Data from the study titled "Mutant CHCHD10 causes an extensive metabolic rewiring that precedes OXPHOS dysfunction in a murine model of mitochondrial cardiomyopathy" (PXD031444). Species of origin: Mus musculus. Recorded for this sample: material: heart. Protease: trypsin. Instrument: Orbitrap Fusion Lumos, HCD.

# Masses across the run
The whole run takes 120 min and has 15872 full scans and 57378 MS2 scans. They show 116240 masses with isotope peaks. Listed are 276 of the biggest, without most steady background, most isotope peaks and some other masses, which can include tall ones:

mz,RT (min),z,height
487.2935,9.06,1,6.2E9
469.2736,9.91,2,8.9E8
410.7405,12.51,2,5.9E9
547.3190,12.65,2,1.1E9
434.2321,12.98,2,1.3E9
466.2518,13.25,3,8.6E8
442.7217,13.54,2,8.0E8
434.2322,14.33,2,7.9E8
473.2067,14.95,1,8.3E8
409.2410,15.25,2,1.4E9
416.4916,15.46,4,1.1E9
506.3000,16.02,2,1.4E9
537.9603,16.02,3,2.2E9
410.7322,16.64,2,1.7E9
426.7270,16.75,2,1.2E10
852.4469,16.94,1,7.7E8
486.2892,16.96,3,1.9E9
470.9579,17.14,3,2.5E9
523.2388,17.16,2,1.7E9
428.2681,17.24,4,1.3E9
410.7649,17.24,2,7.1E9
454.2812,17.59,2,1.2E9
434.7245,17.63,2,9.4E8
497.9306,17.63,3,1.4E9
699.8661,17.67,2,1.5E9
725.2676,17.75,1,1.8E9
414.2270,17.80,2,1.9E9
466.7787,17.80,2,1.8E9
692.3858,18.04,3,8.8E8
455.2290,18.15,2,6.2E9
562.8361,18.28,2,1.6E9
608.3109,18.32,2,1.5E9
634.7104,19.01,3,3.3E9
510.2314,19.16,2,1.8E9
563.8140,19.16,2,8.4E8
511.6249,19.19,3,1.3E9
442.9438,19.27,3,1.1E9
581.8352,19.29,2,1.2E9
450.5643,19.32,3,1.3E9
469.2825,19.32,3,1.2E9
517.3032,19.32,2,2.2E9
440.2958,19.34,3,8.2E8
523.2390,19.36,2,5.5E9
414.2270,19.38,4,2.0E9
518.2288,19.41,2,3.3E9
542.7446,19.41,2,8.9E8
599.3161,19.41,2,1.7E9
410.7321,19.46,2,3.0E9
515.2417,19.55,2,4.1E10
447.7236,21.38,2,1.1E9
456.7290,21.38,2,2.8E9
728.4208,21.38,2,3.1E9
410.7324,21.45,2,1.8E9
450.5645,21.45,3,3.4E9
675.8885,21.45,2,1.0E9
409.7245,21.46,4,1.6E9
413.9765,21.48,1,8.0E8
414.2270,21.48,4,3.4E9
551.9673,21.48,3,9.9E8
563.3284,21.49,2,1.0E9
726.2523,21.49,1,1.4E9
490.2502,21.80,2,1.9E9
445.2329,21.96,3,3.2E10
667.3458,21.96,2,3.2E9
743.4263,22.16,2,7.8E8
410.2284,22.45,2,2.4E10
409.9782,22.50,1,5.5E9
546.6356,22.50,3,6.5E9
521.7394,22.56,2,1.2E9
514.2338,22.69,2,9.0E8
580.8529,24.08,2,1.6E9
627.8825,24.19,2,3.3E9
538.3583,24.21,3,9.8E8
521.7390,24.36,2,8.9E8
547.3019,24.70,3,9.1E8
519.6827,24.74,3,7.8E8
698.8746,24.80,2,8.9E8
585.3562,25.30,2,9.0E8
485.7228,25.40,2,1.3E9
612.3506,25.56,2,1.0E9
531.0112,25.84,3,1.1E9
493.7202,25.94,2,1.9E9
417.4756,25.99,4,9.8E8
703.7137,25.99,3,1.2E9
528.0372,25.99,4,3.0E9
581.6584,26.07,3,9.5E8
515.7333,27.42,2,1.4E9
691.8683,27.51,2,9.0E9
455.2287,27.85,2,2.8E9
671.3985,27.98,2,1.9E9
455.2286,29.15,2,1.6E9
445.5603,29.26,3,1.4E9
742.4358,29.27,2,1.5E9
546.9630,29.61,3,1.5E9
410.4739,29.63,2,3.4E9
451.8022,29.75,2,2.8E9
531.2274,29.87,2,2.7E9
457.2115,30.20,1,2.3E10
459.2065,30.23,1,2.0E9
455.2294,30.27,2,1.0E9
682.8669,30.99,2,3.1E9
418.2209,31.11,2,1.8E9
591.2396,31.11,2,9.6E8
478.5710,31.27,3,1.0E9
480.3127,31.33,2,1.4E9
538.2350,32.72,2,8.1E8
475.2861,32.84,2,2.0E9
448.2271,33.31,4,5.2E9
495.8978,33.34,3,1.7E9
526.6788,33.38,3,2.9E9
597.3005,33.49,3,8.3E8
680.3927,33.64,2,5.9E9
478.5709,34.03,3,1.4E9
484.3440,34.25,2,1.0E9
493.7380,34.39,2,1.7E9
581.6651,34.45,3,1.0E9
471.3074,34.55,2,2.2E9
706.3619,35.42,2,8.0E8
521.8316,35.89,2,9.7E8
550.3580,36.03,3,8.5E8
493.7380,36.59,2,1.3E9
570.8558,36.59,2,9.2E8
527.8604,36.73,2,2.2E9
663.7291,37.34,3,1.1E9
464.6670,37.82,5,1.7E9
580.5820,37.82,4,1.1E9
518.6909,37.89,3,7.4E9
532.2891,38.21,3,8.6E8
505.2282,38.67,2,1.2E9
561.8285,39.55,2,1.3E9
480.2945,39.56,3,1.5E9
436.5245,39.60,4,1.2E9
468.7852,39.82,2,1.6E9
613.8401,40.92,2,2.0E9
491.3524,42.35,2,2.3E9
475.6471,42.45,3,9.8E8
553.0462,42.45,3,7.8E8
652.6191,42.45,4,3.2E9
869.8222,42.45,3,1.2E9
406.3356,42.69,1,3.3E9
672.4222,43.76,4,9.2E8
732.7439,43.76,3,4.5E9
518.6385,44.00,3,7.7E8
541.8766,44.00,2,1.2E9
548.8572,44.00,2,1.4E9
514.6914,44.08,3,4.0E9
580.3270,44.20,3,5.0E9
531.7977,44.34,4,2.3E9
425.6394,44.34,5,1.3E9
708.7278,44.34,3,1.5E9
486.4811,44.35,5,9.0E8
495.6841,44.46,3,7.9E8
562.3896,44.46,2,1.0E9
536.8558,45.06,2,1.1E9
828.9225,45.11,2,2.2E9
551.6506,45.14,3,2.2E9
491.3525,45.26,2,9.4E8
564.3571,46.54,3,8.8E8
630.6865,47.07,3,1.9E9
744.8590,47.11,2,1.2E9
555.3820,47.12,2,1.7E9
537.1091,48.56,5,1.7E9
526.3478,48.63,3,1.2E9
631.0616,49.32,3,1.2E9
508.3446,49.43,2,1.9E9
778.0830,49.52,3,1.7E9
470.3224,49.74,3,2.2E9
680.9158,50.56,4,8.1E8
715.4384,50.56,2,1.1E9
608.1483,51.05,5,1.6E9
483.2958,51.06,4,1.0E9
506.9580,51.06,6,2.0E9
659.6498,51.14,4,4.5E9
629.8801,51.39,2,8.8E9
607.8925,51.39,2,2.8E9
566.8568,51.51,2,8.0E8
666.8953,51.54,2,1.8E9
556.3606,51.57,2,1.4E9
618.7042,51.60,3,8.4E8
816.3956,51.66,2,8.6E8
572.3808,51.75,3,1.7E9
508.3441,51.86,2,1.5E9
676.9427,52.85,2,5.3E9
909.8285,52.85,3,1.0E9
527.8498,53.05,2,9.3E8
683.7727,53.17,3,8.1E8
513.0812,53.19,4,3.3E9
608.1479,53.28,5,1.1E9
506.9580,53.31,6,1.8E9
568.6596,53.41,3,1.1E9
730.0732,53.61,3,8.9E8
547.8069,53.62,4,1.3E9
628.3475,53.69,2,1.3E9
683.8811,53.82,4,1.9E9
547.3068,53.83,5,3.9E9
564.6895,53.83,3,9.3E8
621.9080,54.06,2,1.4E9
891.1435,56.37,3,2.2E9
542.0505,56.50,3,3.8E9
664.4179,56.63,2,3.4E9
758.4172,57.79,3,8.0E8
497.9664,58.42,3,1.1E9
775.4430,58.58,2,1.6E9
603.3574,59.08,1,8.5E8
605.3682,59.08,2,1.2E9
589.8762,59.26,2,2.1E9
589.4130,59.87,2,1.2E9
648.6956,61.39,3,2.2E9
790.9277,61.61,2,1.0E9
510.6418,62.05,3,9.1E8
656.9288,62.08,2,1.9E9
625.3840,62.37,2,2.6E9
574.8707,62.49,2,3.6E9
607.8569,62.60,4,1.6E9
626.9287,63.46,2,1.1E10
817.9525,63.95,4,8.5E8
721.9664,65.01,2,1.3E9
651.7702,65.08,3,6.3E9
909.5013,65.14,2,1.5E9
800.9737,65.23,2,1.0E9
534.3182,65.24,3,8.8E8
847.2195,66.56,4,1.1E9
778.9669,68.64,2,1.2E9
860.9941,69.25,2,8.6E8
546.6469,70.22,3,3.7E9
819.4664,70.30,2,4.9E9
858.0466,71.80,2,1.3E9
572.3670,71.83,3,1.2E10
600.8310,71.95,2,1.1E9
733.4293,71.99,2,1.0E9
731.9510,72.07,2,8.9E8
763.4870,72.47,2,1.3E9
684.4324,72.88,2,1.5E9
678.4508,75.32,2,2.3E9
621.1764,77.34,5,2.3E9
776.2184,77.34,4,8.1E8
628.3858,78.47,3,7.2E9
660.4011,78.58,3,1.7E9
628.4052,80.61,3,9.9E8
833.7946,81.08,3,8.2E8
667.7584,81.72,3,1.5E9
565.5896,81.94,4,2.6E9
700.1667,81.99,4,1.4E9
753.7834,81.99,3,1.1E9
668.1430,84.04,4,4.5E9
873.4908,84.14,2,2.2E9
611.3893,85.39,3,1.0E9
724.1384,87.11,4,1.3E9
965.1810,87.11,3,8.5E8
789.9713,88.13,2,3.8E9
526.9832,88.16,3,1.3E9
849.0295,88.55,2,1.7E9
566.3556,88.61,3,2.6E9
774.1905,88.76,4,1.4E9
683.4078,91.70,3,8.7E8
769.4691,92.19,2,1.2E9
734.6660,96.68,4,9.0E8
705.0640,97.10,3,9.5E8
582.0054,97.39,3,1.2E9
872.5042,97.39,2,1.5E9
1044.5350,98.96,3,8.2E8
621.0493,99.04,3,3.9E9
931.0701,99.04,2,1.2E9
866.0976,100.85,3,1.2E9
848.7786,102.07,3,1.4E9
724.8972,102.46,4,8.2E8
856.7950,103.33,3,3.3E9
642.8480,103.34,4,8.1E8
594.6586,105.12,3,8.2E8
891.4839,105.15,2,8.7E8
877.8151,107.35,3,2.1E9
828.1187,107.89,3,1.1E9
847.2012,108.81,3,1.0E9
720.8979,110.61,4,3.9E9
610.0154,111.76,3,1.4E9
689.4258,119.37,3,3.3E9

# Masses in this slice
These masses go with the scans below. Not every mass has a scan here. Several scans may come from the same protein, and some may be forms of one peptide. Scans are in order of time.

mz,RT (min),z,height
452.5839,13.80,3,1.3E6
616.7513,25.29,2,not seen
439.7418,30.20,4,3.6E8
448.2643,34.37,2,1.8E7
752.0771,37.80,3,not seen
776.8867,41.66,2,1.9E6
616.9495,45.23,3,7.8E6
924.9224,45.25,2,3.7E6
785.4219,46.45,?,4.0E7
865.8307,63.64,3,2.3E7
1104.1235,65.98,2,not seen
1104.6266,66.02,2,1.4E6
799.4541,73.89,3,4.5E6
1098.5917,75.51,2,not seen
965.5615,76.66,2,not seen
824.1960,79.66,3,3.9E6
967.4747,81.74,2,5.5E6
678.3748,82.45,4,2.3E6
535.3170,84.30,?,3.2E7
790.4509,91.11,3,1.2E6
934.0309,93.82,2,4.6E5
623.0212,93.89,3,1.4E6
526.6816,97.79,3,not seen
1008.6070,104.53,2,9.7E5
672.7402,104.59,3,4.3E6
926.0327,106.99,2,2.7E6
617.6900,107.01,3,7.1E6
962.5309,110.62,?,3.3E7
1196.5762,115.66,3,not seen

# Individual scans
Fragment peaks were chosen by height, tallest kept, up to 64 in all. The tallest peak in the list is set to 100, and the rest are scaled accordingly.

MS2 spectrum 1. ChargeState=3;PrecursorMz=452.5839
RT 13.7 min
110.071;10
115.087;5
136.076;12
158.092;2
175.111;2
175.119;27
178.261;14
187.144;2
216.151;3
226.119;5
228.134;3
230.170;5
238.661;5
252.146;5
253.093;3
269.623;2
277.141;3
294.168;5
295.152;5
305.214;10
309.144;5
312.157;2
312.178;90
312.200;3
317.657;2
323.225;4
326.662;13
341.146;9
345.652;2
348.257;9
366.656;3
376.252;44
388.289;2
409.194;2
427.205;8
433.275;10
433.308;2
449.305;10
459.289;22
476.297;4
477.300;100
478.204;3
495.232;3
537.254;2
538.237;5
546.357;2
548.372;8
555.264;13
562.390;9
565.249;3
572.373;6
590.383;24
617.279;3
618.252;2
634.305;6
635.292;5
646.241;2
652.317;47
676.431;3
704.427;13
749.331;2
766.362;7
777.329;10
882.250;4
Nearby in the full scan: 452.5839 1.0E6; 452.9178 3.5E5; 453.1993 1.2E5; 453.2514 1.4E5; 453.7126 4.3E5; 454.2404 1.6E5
Candidates:
1) (+304.21)-ATINPQDHR | 99%
From: AMP deaminase 3 (Ampd3, O08739)
Ion assignments: 110.07 = immonium H | 158.09 = y_1-NH3 | 175.12 = y_1 | 226.12 = internal-PQ | 228.13 = internal-IN | 253.09 = internal-DH | 269.62 = y_4-NH3++ | 294.17 = y_2-H2O | 295.15 = y_2-NH3 | 305.21 = tag ion | 312.18 = y_2 | 317.66 = y_5-H2O++ | 326.66 = y_5++ | 341.15 = internal-PQD | 348.26 = a_1 | 376.25 = b_1 | 409.19 = y_3-H2O | 427.21 = y_3 | 449.31 = a_2 | 459.29 = b_2-H2O | 477.30 = b_2 | 478.20 = internal-PQDH | 537.25 = y_4-H2O | 538.24 = y_4-NH3 | 555.26 = y_4 | 562.39 = a_3 | 572.37 = b_3-H2O | 590.38 = b_3 | 634.31 = y_5-H2O | 635.29 = y_5-NH3 | 652.32 = y_5 | 676.43 = a_4 | 704.43 = b_4 | 749.33 = y_6-NH3 | 766.36 = y_6

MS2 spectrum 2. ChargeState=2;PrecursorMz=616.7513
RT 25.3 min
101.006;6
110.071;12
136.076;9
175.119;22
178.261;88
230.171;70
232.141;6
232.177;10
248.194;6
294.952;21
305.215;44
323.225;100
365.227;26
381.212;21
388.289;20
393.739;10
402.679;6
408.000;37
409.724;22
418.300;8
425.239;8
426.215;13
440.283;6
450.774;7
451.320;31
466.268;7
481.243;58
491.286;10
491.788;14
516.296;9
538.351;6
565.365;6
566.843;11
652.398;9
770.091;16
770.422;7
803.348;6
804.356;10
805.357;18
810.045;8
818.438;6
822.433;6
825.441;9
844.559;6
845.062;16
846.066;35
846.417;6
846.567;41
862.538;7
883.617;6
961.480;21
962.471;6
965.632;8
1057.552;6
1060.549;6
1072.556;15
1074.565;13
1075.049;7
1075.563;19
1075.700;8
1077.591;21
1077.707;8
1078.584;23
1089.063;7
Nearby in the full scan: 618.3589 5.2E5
Candidates: no reliable match

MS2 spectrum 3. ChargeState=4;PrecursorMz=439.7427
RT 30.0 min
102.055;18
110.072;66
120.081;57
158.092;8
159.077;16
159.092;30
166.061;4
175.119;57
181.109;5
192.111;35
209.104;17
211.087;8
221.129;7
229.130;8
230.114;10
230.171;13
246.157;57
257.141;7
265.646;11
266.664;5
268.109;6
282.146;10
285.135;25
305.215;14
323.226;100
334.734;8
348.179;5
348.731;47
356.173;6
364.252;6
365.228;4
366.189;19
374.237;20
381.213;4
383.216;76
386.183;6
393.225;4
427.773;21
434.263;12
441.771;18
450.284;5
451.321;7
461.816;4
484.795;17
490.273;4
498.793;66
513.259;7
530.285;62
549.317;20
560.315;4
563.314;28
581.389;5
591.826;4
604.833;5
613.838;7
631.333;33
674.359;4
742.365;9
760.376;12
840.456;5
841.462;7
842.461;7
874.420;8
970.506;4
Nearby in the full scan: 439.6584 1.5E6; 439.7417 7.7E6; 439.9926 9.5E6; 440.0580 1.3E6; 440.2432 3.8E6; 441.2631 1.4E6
Candidates: none found

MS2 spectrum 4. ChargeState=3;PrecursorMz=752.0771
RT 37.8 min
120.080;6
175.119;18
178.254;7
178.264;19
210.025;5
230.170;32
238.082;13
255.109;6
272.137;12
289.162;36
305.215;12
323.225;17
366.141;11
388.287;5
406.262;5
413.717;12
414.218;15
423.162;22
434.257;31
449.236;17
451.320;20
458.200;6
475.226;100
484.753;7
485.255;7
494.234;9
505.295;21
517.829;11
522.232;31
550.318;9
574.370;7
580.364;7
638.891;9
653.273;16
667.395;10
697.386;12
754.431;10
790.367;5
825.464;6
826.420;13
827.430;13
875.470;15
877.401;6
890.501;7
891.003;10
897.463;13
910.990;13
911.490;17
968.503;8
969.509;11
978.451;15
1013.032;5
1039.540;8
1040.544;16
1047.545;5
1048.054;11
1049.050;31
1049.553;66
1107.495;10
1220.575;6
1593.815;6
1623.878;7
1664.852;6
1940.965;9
Candidates:
1) (+304.21)-EAPK(+304.21)IETSSLDGENR | 99%
From: Nidogen-2 (Nid2, O88322)
Ion assignments: 175.12 = y_1 | 272.14 = y_2-NH3 | 289.16 = y_2 | 305.22 = tag ion | 406.26 = a_1 | 434.26 = b_1 | 458.20 = y_4-NH3 | 475.23 = y_4 | 505.30 = b_2 | 517.83 = b_4++ | 574.37 = b_5++ | 638.89 = b_6++ | 790.37 = y_7 | 875.47 = y_13++ | 877.40 = y_8 | 890.50 = b_11++ | 891.00 = b_11++ iso1 | 910.99 = y_14++ | 911.49 = y_14++ iso1 | 978.45 = y_9 | 1107.50 = y_10 | 1220.58 = y_11
Another precursor seems to contribute: (+304.21)-GTSFEAAATSGGSASSEK(+304.21) [z=3] - 451.32 = y_1 | 550.32 = b_3 | 580.36 = y_2 | 667.40 = y_3 | 697.39 = b_4 | 754.43 = y_4 | 825.46 = y_5 | 897.46 = b_6 | 968.50 = b_7 | 1039.54 = b_8

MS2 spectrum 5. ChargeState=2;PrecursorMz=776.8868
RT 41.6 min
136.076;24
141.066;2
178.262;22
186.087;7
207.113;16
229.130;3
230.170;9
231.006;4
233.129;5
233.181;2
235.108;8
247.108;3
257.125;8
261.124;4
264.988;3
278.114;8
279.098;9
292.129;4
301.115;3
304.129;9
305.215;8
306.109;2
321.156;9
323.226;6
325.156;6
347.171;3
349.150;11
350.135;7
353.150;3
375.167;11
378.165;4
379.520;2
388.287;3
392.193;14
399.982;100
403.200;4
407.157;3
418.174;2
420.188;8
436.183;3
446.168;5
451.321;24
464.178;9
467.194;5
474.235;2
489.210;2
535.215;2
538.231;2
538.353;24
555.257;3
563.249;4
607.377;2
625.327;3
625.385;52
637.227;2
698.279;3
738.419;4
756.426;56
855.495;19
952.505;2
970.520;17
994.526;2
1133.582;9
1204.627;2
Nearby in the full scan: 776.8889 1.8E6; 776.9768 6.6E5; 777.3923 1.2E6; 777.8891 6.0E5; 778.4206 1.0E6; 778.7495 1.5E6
Candidates:
1) AYGGAYDVMSSK(+304.21) | 99%
From: Propionyl-CoA carboxylase beta chain, mitochondrial (Pccb, Q99MN9)
Ion assignments: 136.08 = immonium Y | 186.09 = internal-GGA | 207.11 = a_2 | 235.11 = b_2 | 278.11 = internal-YGG | 279.10 = internal-YD | 292.13 = b_3 | 305.22 = tag ion | 321.16 = a_4 | 349.15 = b_4 | 350.14 = internal-AYD | 378.17 = internal-YDV | 392.19 = a_5 | 407.16 = internal-GAYD | 420.19 = b_5 | 451.32 = y_1 | 538.35 = y_2 | 607.38 = y_3-H2O | 625.39 = y_3 | 698.28 = b_7 | 738.42 = y_4-H2O | 756.43 = y_4 | 855.50 = y_5 | 952.51 = y_6-H2O | 970.52 = y_6 | 1133.58 = y_7 | 1204.63 = y_8

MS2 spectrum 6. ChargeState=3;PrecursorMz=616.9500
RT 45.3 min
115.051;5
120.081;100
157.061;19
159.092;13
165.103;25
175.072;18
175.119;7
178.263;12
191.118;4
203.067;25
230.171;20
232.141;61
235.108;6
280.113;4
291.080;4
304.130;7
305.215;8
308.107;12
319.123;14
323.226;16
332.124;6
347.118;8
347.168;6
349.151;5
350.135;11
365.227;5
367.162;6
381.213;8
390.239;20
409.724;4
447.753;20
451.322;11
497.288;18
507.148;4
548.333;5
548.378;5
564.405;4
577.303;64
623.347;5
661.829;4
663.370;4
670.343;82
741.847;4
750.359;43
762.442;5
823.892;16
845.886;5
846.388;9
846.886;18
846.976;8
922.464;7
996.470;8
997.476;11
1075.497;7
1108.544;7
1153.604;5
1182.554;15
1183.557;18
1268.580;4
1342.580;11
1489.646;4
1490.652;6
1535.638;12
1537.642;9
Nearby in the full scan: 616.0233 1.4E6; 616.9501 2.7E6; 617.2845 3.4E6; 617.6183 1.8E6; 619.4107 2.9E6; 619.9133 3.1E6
Candidates:
1) SDFC(+57.02)WC(+57.02)VDK(+304.21)DGR | 99%
From: Nidogen-2 (Nid2, O88322)
Ion assignments: 120.08 = immonium F | 159.09 = immonium W | 175.07 = a_2 | 175.12 = y_1 | 203.07 = b_2 | 232.14 = y_2 | 280.11 = internal-FC(+57.02)-CO | 305.22 = tag ion | 308.11 = internal-FC(+57.02) | 319.12 = internal-C(+57.02)W-CO | 332.12 = b_3-H2O | 347.12 = internal-C(+57.02)W | 347.17 = y_3 | 350.14 = b_3 | 390.24 = y_4++ | 447.75 = y_5++ | 497.29 = y_6++ | 507.15 = internal-C(+57.02)WC(+57.02) | 577.30 = y_7++ | 661.83 = y_8-NH3++ | 670.34 = y_8++ | 741.85 = y_9-NH3++ | 750.36 = y_9++ | 762.44 = y_4-NH3 | 823.89 = y_10++ | 1153.60 = y_7

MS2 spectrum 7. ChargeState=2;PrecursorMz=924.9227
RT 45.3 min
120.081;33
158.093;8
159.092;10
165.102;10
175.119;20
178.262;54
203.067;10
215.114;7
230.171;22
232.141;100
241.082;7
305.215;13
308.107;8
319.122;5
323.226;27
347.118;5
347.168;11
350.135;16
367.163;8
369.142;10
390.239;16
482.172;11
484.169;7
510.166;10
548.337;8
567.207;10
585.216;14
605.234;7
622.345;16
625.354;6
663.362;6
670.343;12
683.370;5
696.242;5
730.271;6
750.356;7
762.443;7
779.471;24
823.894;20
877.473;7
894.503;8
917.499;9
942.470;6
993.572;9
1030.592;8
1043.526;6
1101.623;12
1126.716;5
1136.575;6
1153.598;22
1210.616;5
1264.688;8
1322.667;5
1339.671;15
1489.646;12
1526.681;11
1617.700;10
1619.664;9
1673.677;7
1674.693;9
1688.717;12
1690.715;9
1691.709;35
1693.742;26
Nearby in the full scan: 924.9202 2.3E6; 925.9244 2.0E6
The same neutral mass as scan 6, at another charge and at about the same time. The peaks in common include scan 6's b_3, y_1, y_2, y_3, y_7, y_8++, y_9++ and y_10++.
Candidates:
1) SDFC(+57.02)WC(+57.02)VDK(+304.21)DGR | 99%
From: Nidogen-2 (Nid2, O88322)
Ion assignments: 120.08 = immonium F | 158.09 = y_1-NH3 | 159.09 = immonium W | 175.12 = y_1 | 203.07 = b_2 | 215.11 = y_2-NH3 | 232.14 = y_2 | 305.22 = tag ion | 308.11 = internal-FC(+57.02) | 319.12 = internal-C(+57.02)W-CO | 347.12 = internal-C(+57.02)W | 347.17 = y_3 | 350.14 = b_3 | 482.17 = a_4 | 510.17 = b_4 | 548.34 = internal-DK(+304.21) | 663.36 = internal-DK(+304.21)D | 670.34 = y_8++ | 696.24 = b_5 | 750.36 = y_9++ | 762.44 = y_4-NH3 | 779.47 = y_4 | 823.89 = y_10++ | 877.47 = y_5-NH3 | 894.50 = y_5 | 993.57 = y_6 | 1136.58 = y_7-NH3 | 1153.60 = y_7 | 1339.67 = y_8 | 1617.70 = b_10

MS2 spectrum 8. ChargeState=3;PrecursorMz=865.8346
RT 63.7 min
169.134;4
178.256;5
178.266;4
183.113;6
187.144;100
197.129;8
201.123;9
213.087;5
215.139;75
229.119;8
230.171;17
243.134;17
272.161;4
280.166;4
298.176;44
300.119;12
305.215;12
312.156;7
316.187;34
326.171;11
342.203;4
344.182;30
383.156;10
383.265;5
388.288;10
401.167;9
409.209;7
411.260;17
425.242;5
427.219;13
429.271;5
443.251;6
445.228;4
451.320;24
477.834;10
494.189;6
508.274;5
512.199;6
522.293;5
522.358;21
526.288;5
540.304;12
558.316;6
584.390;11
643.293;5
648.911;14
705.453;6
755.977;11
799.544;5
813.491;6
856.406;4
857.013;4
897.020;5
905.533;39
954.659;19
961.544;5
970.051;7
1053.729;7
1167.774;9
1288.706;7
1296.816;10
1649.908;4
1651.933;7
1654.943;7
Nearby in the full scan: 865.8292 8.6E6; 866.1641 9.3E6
Candidates:
1) TITLEVEPSDTIENVK(+304.21)AK(+304.21) | 99%
From: Ubiquitin-ribosomal protein eS31 fusion protein (Rps27a, P62983) (or a close relative)
Ion assignments: 187.14 = a_2 | 197.13 = b_2-H2O | 201.12 = internal-EV-CO | 215.14 = b_2 | 229.12 = internal-EV | 243.13 = internal-LE | 298.18 = b_3-H2O | 300.12 = internal-PSD | 305.22 = tag ion | 316.19 = b_3 | 326.17 = internal-VEP | 342.20 = internal-LEV | 344.18 = internal-TLE | 401.17 = internal-PSDT | 411.26 = b_4-H2O | 429.27 = b_4 | 443.25 = internal-TLEV | 451.32 = y_1 | 477.83 = y_3++ | 522.36 = y_2 | 540.30 = b_5-H2O | 558.32 = b_5 | 584.39 = y_5++ | 643.29 = internal-PSDTIE | 648.91 = y_6++ | 705.45 = y_7++ | 755.98 = y_8++ | 813.49 = y_9++ | 857.01 = y_10++ | 897.02 = y_11-NH3++ | 905.53 = y_11++ | 954.66 = y_3 | 961.54 = y_12-NH3++ | 970.05 = y_12++ | 1053.73 = y_4 | 1167.77 = y_5 | 1296.82 = y_6

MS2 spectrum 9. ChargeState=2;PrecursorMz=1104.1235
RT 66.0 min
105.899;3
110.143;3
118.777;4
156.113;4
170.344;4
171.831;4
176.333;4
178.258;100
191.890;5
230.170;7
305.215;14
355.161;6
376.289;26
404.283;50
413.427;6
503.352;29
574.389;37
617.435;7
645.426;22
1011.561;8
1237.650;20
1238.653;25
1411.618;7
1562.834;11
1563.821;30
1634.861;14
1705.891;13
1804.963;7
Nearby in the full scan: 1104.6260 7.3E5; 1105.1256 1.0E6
Candidates:
1) (+304.21)-VVAAPVEPEQLAGPELQR | 90%
From: Peptide deformylase, mitochondrial (Pdf, S4R2K0)
Ion assignments: 305.22 = tag ion | 355.16 = internal-PEQ | 376.29 = a_1 | 404.28 = b_1 | 503.35 = b_2 | 574.39 = b_3 | 617.44 = a_4 | 645.43 = b_4 | 1011.56 = y_9 | 1237.65 = y_11 | 1238.65 = y_11 iso1

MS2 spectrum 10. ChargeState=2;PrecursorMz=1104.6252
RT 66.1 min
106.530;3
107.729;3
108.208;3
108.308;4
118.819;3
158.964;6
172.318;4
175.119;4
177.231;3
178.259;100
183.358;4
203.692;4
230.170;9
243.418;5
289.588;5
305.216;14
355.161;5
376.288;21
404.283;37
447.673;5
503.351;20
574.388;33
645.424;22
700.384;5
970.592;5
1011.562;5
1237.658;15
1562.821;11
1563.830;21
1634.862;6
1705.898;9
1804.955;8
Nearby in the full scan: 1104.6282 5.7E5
Candidates:
1) (+304.21)-VVAAPVEPEQLAGPELQR with an M+1 precursor | 90%
From: Peptide deformylase, mitochondrial (Pdf, S4R2K0)
Ion assignments: 175.12 = y_1 | 305.22 = tag ion | 355.16 = internal-PEQ | 376.29 = a_1 | 404.28 = b_1 | 503.35 = b_2 | 574.39 = b_3 | 645.42 = b_4 | 970.59 = b_7 | 1011.56 = y_9 | 1237.66 = y_11 | 1562.82 = y_14 | 1563.83 = y_14 iso1

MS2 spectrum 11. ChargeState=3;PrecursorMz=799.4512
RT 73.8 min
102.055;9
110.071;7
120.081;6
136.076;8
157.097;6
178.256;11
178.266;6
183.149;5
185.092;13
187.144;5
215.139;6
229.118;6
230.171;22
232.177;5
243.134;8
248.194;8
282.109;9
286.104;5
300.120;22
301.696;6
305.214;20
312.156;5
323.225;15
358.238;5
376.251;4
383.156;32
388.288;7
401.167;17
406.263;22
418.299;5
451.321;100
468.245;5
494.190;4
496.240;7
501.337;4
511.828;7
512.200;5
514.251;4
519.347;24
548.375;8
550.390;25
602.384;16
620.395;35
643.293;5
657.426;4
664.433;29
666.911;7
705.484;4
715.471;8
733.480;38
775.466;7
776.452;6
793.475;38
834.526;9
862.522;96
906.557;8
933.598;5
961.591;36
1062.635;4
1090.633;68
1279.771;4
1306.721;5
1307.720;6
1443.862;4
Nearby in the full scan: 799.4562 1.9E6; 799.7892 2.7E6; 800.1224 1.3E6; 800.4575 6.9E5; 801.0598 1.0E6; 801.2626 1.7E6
Candidates:
1) (+304.21)-TITLEVEPSDTIENVK(+304.21) | 99%
From: Ubiquitin-ribosomal protein eS31 fusion protein (Rps27a, P62983) (or a close relative)
Ion assignments: 102.06 = immonium E | 157.10 = internal-PS-CO | 185.09 = internal-PS | 187.14 = internal-IT-CO | 215.14 = internal-IT | 229.12 = internal-EV | 243.13 = internal-LE | 282.11 = internal-PSD-H2O | 300.12 = internal-PSD | 305.21 = tag ion | 401.17 = internal-PSDT | 406.26 = b_1 | 451.32 = y_1 | 501.34 = b_2-H2O | 514.25 = internal-PSDTI | 519.35 = b_2 | 550.39 = y_2 | 602.38 = b_3-H2O | 620.40 = b_3 | 643.29 = internal-PSDTIE | 664.43 = y_3 | 705.48 = a_4 | 715.47 = b_4-H2O | 733.48 = b_4 | 775.47 = y_4-H2O | 776.45 = y_4-NH3 | 793.48 = y_4 | 834.53 = a_5 | 862.52 = b_5 | 906.56 = y_5 | 933.60 = a_6 | 961.59 = b_6 | 1062.64 = a_7 | 1090.63 = b_7 | 1306.72 = y_9 | 1307.72 = y_9 iso1

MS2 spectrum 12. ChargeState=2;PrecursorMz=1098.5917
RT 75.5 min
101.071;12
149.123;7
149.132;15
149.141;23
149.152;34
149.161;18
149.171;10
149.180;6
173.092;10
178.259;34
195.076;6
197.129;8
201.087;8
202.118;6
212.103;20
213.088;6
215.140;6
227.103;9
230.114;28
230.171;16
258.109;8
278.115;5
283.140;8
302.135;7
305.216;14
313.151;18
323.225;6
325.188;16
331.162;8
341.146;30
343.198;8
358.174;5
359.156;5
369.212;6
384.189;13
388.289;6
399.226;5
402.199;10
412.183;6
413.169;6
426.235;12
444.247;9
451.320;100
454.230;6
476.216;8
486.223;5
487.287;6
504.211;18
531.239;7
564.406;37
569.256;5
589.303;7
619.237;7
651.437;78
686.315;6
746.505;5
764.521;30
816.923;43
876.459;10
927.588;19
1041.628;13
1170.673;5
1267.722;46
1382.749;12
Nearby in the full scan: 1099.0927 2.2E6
Candidates:
1) ITQTAEGLDPENYLSIK(+304.21) | 99%
From: Nidogen-2 (Nid2, O88322)
Ion assignments: 101.07 = immonium Q | 173.09 = internal-TA | 197.13 = b_2-H2O | 201.09 = internal-AE | 202.12 = internal-TQ-CO | 212.10 = internal-TQ-H2O | 213.09 = internal-DP | 215.14 = b_2 | 227.10 = internal-PE | 230.11 = internal-TQ | 258.11 = internal-AEG | 278.12 = internal-NY | 302.14 = internal-TAE | 305.22 = tag ion | 313.15 = internal-TQT-H2O | 325.19 = b_3-H2O | 331.16 = internal-TQT | 341.15 = internal-PEN | 343.20 = b_3 | 359.16 = internal-TAEG | 402.20 = internal-TQTA | 426.24 = b_4-H2O | 444.25 = b_4 | 451.32 = y_1 | 504.21 = internal-PENY | 564.41 = y_2 | 651.44 = y_3 | 746.51 = y_4-H2O | 764.52 = y_4 | 927.59 = y_5 | 1041.63 = y_6 | 1170.67 = y_7 | 1267.72 = y_8 | 1382.75 = y_9

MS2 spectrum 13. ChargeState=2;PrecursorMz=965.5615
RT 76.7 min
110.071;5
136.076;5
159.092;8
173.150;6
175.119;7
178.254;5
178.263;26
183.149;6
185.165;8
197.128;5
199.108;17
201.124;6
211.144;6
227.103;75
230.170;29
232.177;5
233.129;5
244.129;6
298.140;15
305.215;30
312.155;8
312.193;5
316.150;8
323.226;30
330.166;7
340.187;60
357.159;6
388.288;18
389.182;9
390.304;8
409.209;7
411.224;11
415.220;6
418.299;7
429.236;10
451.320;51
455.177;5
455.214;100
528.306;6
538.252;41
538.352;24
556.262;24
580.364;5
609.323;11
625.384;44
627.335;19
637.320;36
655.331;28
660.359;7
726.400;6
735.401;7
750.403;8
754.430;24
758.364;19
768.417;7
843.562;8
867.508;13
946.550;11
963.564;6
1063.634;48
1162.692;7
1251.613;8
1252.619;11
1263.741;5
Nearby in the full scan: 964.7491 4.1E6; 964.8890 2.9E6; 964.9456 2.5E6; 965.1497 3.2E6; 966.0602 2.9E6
Candidates:
1) LVPELDTVVPLESSK(+304.21) | 99%
From: Propionyl-CoA carboxylase beta chain, mitochondrial (Pccb, Q99MN9)
Ion assignments: 185.17 = a_2 | 298.14 = internal-DTV-H2O | 305.22 = tag ion | 312.16 = internal-LDT-H2O | 316.15 = internal-DTV | 330.17 = internal-LDT | 340.19 = internal-PEL | 415.22 = internal-DTVV | 429.24 = internal-LDTV | 451.32 = y_1 | 455.21 = internal-PELD | 538.35 = y_2 | 556.26 = internal-PELDT | 625.38 = y_3 | 655.33 = internal-PELDTV | 750.40 = b_7-H2O | 754.43 = y_4 | 768.42 = b_7 | 867.51 = y_5 | 946.55 = y_6-H2O | 1063.63 = y_7 | 1162.69 = y_8 | 1263.74 = y_9

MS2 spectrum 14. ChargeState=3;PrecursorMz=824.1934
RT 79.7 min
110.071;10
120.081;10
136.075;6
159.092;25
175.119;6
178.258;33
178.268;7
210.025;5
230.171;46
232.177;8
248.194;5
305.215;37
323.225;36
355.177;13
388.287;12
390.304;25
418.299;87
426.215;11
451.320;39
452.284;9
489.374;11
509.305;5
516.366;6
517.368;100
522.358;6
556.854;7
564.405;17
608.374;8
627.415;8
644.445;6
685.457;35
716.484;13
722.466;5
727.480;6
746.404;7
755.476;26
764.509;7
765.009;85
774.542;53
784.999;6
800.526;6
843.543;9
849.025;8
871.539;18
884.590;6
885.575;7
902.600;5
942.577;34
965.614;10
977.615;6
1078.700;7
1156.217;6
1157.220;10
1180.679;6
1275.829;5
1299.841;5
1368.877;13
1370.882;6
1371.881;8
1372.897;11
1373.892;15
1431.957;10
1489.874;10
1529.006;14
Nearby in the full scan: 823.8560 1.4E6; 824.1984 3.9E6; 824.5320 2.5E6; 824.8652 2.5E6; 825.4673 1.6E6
Candidates:
1) (+304.21)-IVPAWAPPK(+304.21)QPILK(+304.21) | 90%
From: Large ribosomal subunit protein mL45 (Mrpl45, Q9D0Q7)
Ion assignments: 159.09 = immonium W | 305.22 = tag ion | 355.18 = internal-PAW | 390.30 = a_1 | 418.30 = b_1 | 426.22 = internal-PAWA | 451.32 = y_1 | 452.28 = internal-QPIL | 489.37 = a_2 | 517.37 = b_2 | 564.41 = y_2 | 627.42 = internal-PPK(+304.21) | 685.46 = b_4 | 716.48 = y_7++ | 755.48 = internal-PPK(+304.21)Q | 765.01 = y_8++ | 774.54 = y_4 | 785.00 = b_9++ | 800.53 = y_9++ | 843.54 = a_5 | 849.03 = b_10++ | 871.54 = b_5 | 885.58 = y_5-NH3 | 902.60 = y_5 | 942.58 = b_6 | 965.61 = internal-PPK(+304.21)QPI | 977.62 = y_12++ | 1431.96 = y_7 | 1529.01 = y_8

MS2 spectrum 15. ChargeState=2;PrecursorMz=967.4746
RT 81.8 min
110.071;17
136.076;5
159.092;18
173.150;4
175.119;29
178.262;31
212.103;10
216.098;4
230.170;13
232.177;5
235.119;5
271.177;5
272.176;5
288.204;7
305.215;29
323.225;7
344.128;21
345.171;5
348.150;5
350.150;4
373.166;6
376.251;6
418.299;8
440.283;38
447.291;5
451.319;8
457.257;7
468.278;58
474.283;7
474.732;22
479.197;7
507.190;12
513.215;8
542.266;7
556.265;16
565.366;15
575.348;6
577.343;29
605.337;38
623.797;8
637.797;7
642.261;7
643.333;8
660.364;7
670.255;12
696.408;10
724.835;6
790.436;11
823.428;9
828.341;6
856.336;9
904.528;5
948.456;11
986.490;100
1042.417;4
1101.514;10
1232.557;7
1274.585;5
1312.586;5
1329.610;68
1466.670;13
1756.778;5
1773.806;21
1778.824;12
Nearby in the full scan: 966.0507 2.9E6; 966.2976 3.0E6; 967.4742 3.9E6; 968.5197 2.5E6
Candidates:
1) (+304.21)-YHPMDYYWWLR | 99%
From: D-beta-hydroxybutyrate dehydrogenase, mitochondrial (Bdh1, Q80XN0)
Ion assignments: 110.07 = immonium H | 136.08 = immonium Y | 159.09 = immonium W | 175.12 = y_1 | 235.12 = internal-HP | 271.18 = y_2-NH3 | 288.20 = y_2 | 305.22 = tag ion | 344.13 = internal-PMD | 345.17 = internal-WW-CO | 350.15 = internal-YW | 373.17 = internal-WW | 440.28 = a_1 | 457.26 = y_3-NH3 | 468.28 = b_1 | 474.28 = y_3 | 474.73 = b_5++ | 507.19 = internal-PMDY | 513.22 = internal-YYW | 556.27 = b_6++ | 577.34 = a_2 | 605.34 = b_2 | 637.80 = b_7++ | 643.33 = y_4-NH3 | 660.36 = y_4 | 670.26 = internal-PMDYY | 724.84 = y_10-H2O++ | 823.43 = y_5 | 856.34 = internal-PMDYYW | 948.46 = b_5 | 986.49 = y_6 | 1101.51 = y_7 | 1232.56 = y_8 | 1274.59 = b_7 | 1312.59 = y_9-NH3 | 1329.61 = y_9 | 1466.67 = y_10

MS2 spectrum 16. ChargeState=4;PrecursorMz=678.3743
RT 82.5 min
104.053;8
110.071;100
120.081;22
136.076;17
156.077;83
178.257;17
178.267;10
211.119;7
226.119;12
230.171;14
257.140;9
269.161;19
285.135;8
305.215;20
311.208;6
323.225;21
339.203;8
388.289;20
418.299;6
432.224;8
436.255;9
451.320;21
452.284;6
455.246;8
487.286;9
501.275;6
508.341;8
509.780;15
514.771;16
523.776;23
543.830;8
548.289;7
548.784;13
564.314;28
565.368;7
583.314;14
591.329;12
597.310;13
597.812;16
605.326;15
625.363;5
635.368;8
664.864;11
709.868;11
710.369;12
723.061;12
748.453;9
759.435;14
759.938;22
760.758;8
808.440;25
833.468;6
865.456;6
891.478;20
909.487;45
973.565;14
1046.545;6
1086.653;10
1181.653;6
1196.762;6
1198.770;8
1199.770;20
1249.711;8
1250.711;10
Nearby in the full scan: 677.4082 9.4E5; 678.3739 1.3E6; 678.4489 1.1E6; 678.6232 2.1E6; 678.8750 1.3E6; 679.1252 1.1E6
Candidates:
1) (+304.21)-MQIMTHFPGAISDK(+304.21)IYIH | 99%
From: D-beta-hydroxybutyrate dehydrogenase, mitochondrial (Bdh1, Q80XN0)
Ion assignments: 104.05 = immonium M | 110.07 = immonium H | 120.08 = immonium F | 136.08 = immonium Y | 156.08 = y_1 | 226.12 = internal-PGA | 257.14 = internal-HF-CO | 269.16 = y_2 | 285.14 = internal-HF | 305.22 = tag ion | 339.20 = internal-PGAI | 432.22 = y_3 | 436.26 = b_1 | 514.77 = b_6-H2O++ | 523.78 = b_6++ | 564.31 = b_2 | 597.31 = b_7++ | 597.81 = b_7++ iso1 | 635.37 = internal-SDK(+304.21) | 709.87 = b_10++ | 710.37 = b_10++ iso1 | 748.45 = internal-ISDK(+304.21) | 759.44 = y_11++ | 759.94 = y_11++ iso1 | 808.44 = b_4 | 891.48 = b_5-H2O | 909.49 = b_5 | 1046.55 = b_6

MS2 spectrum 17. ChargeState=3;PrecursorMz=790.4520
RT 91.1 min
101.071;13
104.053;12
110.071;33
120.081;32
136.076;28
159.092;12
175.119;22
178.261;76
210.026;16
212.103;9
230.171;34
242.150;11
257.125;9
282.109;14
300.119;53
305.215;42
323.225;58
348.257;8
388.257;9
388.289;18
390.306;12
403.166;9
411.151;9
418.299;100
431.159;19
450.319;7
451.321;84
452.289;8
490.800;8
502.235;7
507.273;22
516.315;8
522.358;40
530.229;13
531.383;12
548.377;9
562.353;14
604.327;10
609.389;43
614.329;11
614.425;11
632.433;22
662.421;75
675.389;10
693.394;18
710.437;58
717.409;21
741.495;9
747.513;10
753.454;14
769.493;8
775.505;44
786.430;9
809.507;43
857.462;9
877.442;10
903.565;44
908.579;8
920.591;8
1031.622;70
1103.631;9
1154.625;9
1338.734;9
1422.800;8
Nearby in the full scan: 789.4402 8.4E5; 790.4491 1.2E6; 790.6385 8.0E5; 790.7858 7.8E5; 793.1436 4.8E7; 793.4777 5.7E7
Candidates:
1) (+304.21)-LPFLQQPSDMVVTSAK(+304.21) | 99%
From: Perilipin-5 (Plin5, Q8BVZ1)
Ion assignments: 101.07 = immonium Q | 104.05 = immonium M | 120.08 = immonium F | 242.15 = internal-LQ | 257.13 = internal-QQ | 282.11 = internal-PSD-H2O | 300.12 = internal-PSD | 305.22 = tag ion | 390.31 = a_1 | 418.30 = b_1 | 431.16 = internal-PSDM | 451.32 = y_1 | 522.36 = y_2 | 530.23 = internal-PSDMV | 609.39 = y_3 | 614.33 = internal-PFLQQ | 662.42 = b_3 | 710.44 = y_4 | 747.51 = a_4 | 775.51 = b_4 | 809.51 = y_5 | 903.57 = b_5 | 908.58 = y_6 | 1031.62 = b_6 | 1338.73 = y_10

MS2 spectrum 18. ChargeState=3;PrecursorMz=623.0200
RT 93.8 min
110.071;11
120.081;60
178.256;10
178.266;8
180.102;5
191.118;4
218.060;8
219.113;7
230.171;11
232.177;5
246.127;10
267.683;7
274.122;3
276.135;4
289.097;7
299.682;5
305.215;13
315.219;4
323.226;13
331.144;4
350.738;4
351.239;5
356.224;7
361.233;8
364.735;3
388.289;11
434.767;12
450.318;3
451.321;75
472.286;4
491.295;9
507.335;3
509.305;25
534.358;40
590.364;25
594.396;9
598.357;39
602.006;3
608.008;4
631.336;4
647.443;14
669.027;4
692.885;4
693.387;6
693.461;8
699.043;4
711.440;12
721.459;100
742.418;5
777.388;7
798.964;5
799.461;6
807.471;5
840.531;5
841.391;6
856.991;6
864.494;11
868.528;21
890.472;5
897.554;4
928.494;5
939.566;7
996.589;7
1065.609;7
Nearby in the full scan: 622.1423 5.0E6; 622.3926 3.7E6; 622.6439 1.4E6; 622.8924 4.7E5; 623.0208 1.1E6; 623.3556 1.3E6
Candidates:
1) (+304.21)-GFLVFAGC(+57.02)LM(+15.99)K(+304.21) | 99%
From: D-beta-hydroxybutyrate dehydrogenase, mitochondrial (Bdh1, Q80XN0)
Ion assignments: 120.08 = immonium F | 191.12 = internal-FA-CO | 218.06 = internal-GC(+57.02) | 219.11 = internal-FA | 246.13 = internal-C(+57.02)L-CO | 267.68 = y_2-CH4SO++ | 274.12 = internal-C(+57.02)L | 276.14 = internal-FAG | 289.10 = internal-AGC(+57.02) | 299.68 = y_2++ | 305.22 = tag ion | 331.14 = internal-GC(+57.02)L | 356.22 = y_3++ | 451.32 = y_1 | 491.30 = b_2-H2O | 509.31 = b_2 | 534.36 = y_2-CH4SO | 594.40 = a_3 | 598.36 = y_2 | 647.44 = y_3-CH4SO | 693.46 = a_4 | 711.44 = y_3 | 721.46 = b_4 | 807.47 = y_4-CH4SO | 840.53 = a_5 | 864.49 = y_5-CH4SO | 868.53 = b_5 | 928.49 = y_5 | 939.57 = b_6 | 996.59 = b_7

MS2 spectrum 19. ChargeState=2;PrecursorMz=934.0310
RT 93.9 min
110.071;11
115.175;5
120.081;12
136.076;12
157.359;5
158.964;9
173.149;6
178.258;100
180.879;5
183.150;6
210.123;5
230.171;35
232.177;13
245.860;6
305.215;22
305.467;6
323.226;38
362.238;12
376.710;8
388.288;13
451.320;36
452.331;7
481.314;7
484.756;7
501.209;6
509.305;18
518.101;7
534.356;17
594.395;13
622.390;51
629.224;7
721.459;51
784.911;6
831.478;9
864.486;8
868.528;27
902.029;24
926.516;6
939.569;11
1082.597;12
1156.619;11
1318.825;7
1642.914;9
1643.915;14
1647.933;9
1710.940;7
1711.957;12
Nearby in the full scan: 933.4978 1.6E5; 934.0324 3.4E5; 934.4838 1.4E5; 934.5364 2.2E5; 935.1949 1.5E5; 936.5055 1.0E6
Same neutral mass as scan 18, in a different charge state and at about the same time. Shared peaks include scan 18's b_2, b_4, b_5, b_6 and y_1.
Candidates:
1) (+304.21)-GFLVFAGC(+57.02)LM(+15.99)K(+304.21) | 99%
From: D-beta-hydroxybutyrate dehydrogenase, mitochondrial (Bdh1, Q80XN0)
Ion assignments: 120.08 = immonium F | 305.22 = tag ion | 362.24 = b_1 | 451.32 = y_1 | 481.31 = a_2 | 509.31 = b_2 | 534.36 = y_2-CH4SO | 594.40 = a_3 | 622.39 = b_3 | 721.46 = b_4 | 868.53 = b_5 | 902.03 = p-CH4SO++ | 939.57 = b_6 | 1082.60 = y_7-CH4SO | 1156.62 = b_8

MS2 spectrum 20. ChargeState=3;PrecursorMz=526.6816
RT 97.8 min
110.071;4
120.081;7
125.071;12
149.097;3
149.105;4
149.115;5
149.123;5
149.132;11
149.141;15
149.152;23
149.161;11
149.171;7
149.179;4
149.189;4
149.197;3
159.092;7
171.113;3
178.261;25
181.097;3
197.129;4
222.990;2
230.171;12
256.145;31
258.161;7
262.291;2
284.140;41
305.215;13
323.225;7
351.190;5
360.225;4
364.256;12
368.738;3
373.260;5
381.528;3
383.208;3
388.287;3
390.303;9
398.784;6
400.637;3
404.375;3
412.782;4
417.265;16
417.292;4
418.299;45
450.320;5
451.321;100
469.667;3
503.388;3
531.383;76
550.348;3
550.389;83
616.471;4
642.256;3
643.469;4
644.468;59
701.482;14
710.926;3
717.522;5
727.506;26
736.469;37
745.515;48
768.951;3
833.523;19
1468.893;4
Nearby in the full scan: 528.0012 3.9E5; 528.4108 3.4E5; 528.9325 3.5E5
Candidates:
1) (+304.21)-LLLTPWVK(+304.21) | 99%
From: Eukaryotic translation initiation factor 3 subunit A (Eif3a, P23116)
Ion assignments: 159.09 = immonium W | 256.15 = internal-PW-CO | 284.14 = internal-PW | 305.22 = tag ion | 360.23 = y_3-NH3++ | 368.74 = y_3++ | 383.21 = internal-PWV | 390.30 = a_1 | 417.27 = y_4++ | 418.30 = b_1 | 451.32 = y_1 | 503.39 = a_2 | 531.38 = b_2 | 550.39 = y_2 | 616.47 = a_3 | 644.47 = b_3 | 717.52 = a_4 | 727.51 = b_4-H2O | 736.47 = y_3 | 745.52 = b_4 | 833.52 = y_4

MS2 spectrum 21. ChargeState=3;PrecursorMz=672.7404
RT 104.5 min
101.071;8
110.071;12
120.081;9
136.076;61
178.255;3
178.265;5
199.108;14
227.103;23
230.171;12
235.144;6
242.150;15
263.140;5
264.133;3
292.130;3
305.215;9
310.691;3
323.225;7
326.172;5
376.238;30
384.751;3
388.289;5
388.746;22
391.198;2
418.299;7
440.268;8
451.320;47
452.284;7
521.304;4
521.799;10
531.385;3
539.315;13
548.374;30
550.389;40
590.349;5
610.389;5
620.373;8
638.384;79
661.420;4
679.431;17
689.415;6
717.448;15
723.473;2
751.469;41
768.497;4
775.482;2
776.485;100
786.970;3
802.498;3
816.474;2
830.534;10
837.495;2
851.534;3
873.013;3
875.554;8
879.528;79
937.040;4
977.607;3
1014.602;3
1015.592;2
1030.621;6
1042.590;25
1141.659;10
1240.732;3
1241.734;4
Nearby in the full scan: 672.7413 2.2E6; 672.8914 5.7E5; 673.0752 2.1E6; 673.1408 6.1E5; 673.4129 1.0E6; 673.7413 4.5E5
Candidates:
1) (+304.21)-FSVLQYVVPEVK(+304.21) | 99%
From: Eukaryotic translation initiation factor 3 subunit A (Eif3a, P23116)
Ion assignments: 101.07 = immonium Q | 120.08 = immonium F | 136.08 = immonium Y | 199.11 = internal-PE-CO | 227.10 = internal-PE | 235.14 = internal-YV-CO | 242.15 = internal-LQ | 263.14 = internal-YV | 264.13 = internal-QY-CO | 292.13 = internal-QY | 305.22 = tag ion | 326.17 = internal-VPE | 388.75 = y_4++ | 391.20 = internal-QYV | 451.32 = y_1 | 452.28 = b_1 | 521.30 = b_2-H2O | 539.32 = b_2 | 550.39 = y_2 | 610.39 = a_3 | 620.37 = b_3-H2O | 638.38 = b_3 | 661.42 = y_3-H2O | 679.43 = y_3 | 723.47 = a_4 | 751.47 = b_4 | 776.49 = y_4 | 851.53 = a_5 | 875.55 = y_5 | 879.53 = b_5 | 1014.60 = a_6 | 1042.59 = b_6 | 1141.66 = b_7 | 1240.73 = b_8 | 1241.73 = b_8 iso1

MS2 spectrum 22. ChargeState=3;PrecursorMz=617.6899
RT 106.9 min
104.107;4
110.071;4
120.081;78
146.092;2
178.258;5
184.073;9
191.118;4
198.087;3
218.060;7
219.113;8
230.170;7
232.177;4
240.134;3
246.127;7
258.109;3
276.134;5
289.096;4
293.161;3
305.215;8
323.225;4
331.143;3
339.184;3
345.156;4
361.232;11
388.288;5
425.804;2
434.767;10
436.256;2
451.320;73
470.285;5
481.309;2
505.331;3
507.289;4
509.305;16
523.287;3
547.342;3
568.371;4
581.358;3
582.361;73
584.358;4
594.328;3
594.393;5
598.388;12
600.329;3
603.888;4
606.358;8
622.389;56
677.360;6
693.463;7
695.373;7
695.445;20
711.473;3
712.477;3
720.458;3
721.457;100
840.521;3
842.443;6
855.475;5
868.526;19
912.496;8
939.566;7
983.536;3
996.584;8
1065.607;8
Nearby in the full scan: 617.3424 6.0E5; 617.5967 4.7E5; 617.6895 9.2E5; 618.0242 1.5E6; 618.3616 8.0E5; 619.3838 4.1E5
Against scan 18, this peptide measures about 15.99 Da lighter. The peaks in common include that scan's b_2, b_4, b_5, b_6, b_7 and y_1. Shifted by that mass: scan 18's y_2 to 582.36, y_3 to 695.45, y_5 to 912.50.
Candidates:
1) (+304.21)-GFLVFAGC(+57.02)LMK(+304.21) | 99%
From: D-beta-hydroxybutyrate dehydrogenase, mitochondrial (Bdh1, Q80XN0)
Ion assignments: 120.08 = immonium F | 191.12 = internal-FA-CO | 218.06 = internal-GC(+57.02) | 219.11 = internal-FA | 276.13 = internal-FAG | 289.10 = internal-AGC(+57.02) | 305.22 = tag ion | 331.14 = internal-GC(+57.02)L | 451.32 = y_1 | 481.31 = a_2 | 509.31 = b_2 | 582.36 = y_2 | 594.39 = a_3 | 622.39 = b_3 | 693.46 = a_4 | 695.45 = y_3 | 721.46 = b_4 | 855.48 = y_4 | 868.53 = b_5 | 912.50 = y_5 | 939.57 = b_6 | 983.54 = y_6 | 996.58 = b_7

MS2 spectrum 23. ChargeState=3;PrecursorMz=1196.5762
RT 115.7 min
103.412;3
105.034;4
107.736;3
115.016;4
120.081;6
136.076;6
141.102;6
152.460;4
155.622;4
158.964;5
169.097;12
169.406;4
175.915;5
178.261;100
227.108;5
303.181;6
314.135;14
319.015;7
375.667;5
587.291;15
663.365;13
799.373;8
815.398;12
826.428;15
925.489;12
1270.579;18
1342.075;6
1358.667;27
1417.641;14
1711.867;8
Candidates:
1) (+304.21)-ETQYVDDDFPTDFPAIAPFLADIDTSHSR | 90%
From: Nidogen-2 (Nid2, O88322)
Ion assignments: 120.08 = immonium F | 136.08 = immonium Y | 314.14 = internal-PTD | 587.29 = y_5 | 663.37 = b_3 | 815.40 = y_7 | 826.43 = b_4 | 925.49 = b_5 | 1270.58 = b_8 | 1358.67 = y_12 | 1417.64 = b_9

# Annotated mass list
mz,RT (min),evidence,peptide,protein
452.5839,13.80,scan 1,(+304.21)-ATINPQDHR,Ampd3
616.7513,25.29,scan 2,no label,-
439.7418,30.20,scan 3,no label,-
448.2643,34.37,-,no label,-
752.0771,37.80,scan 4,(+304.21)-EAPK(+304.21)IETSSLDGENR,Nid2
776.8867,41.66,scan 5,AYGGAYDVMSSK(+304.21),Pccb
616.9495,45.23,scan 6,SDFC(+57.02)WC(+57.02)VDK(+304.21)DGR,Nid2
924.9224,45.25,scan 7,SDFC(+57.02)WC(+57.02)VDK(+304.21)DGR,Nid2
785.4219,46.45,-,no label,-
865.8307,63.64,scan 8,TITLEVEPSDTIENVK(+304.21)AK(+304.21),Rps27a (or a close relative)
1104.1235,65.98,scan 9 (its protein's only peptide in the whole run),(+304.21)-VVAAPVEPEQLAGPELQR,Pdf (rests on one peptide)
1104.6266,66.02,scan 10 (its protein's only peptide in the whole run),(+304.21)-VVAAPVEPEQLAGPELQR with an M+1 precursor,Pdf (rests on one peptide)
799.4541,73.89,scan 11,(+304.21)-TITLEVEPSDTIENVK(+304.21),Rps27a (or a close relative)
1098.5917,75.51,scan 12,ITQTAEGLDPENYLSIK(+304.21),Nid2
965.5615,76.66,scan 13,LVPELDTVVPLESSK(+304.21),Pccb
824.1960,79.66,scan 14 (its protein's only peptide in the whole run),(+304.21)-IVPAWAPPK(+304.21)QPILK(+304.21),Mrpl45 (rests on one peptide)
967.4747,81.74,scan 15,(+304.21)-YHPMDYYWWLR,Bdh1
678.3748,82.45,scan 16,(+304.21)-MQIMTHFPGAISDK(+304.21)IYIH,Bdh1
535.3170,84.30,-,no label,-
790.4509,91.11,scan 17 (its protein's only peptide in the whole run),(+304.21)-LPFLQQPSDMVVTSAK(+304.21),Plin5 (rests on one peptide)
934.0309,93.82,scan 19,(+304.21)-GFLVFAGC(+57.02)LM(+15.99)K(+304.21),Bdh1
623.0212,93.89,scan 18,(+304.21)-GFLVFAGC(+57.02)LM(+15.99)K(+304.21),Bdh1
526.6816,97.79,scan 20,(+304.21)-LLLTPWVK(+304.21),Eif3a
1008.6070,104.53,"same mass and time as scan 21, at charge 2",(+304.21)-FSVLQYVVPEVK(+304.21),Eif3a
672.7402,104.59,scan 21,(+304.21)-FSVLQYVVPEVK(+304.21),Eif3a
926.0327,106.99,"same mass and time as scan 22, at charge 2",(+304.21)-GFLVFAGC(+57.02)LMK(+304.21),Bdh1
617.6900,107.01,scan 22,(+304.21)-GFLVFAGC(+57.02)LMK(+304.21),Bdh1
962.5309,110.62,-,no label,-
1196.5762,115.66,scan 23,(+304.21)-ETQYVDDDFPTDFPAIAPFLADIDTSHSR,Nid2

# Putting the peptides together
- Scans 4, 6, 7, 12 and 23: 4 peptides of Nidogen-2 (Nid2, O88322). These scans cover residues 91-119, 652-668, 1086-1097 and 1279-1293 of its 1403 residues.
- Scans 5 and 13: 2 peptides of Propionyl-CoA carboxylase beta chain, mitochondrial (Pccb, Q99MN9). These scans cover residues 300-314 and 436-447 of its 541 residues.
- Scans 8 and 11: 2 peptides of Ubiquitin-ribosomal protein eS31 fusion protein (Rps27a, P62983). These scans cover residues 12-29 of its 156 residues. Each could also come from a close relative.
- Scans 15, 16, 18, 19 and 22: 3 peptides of D-beta-hydroxybutyrate dehydrogenase, mitochondrial (Bdh1, Q80XN0). These scans cover residues 79-89 and 315-343 of its 343 residues.
- Scans 20 and 21: 2 peptides of Eukaryotic translation initiation factor 3 subunit A (Eif3a, P23116). These scans cover residues 144-151 and 377-388 of its 1344 residues.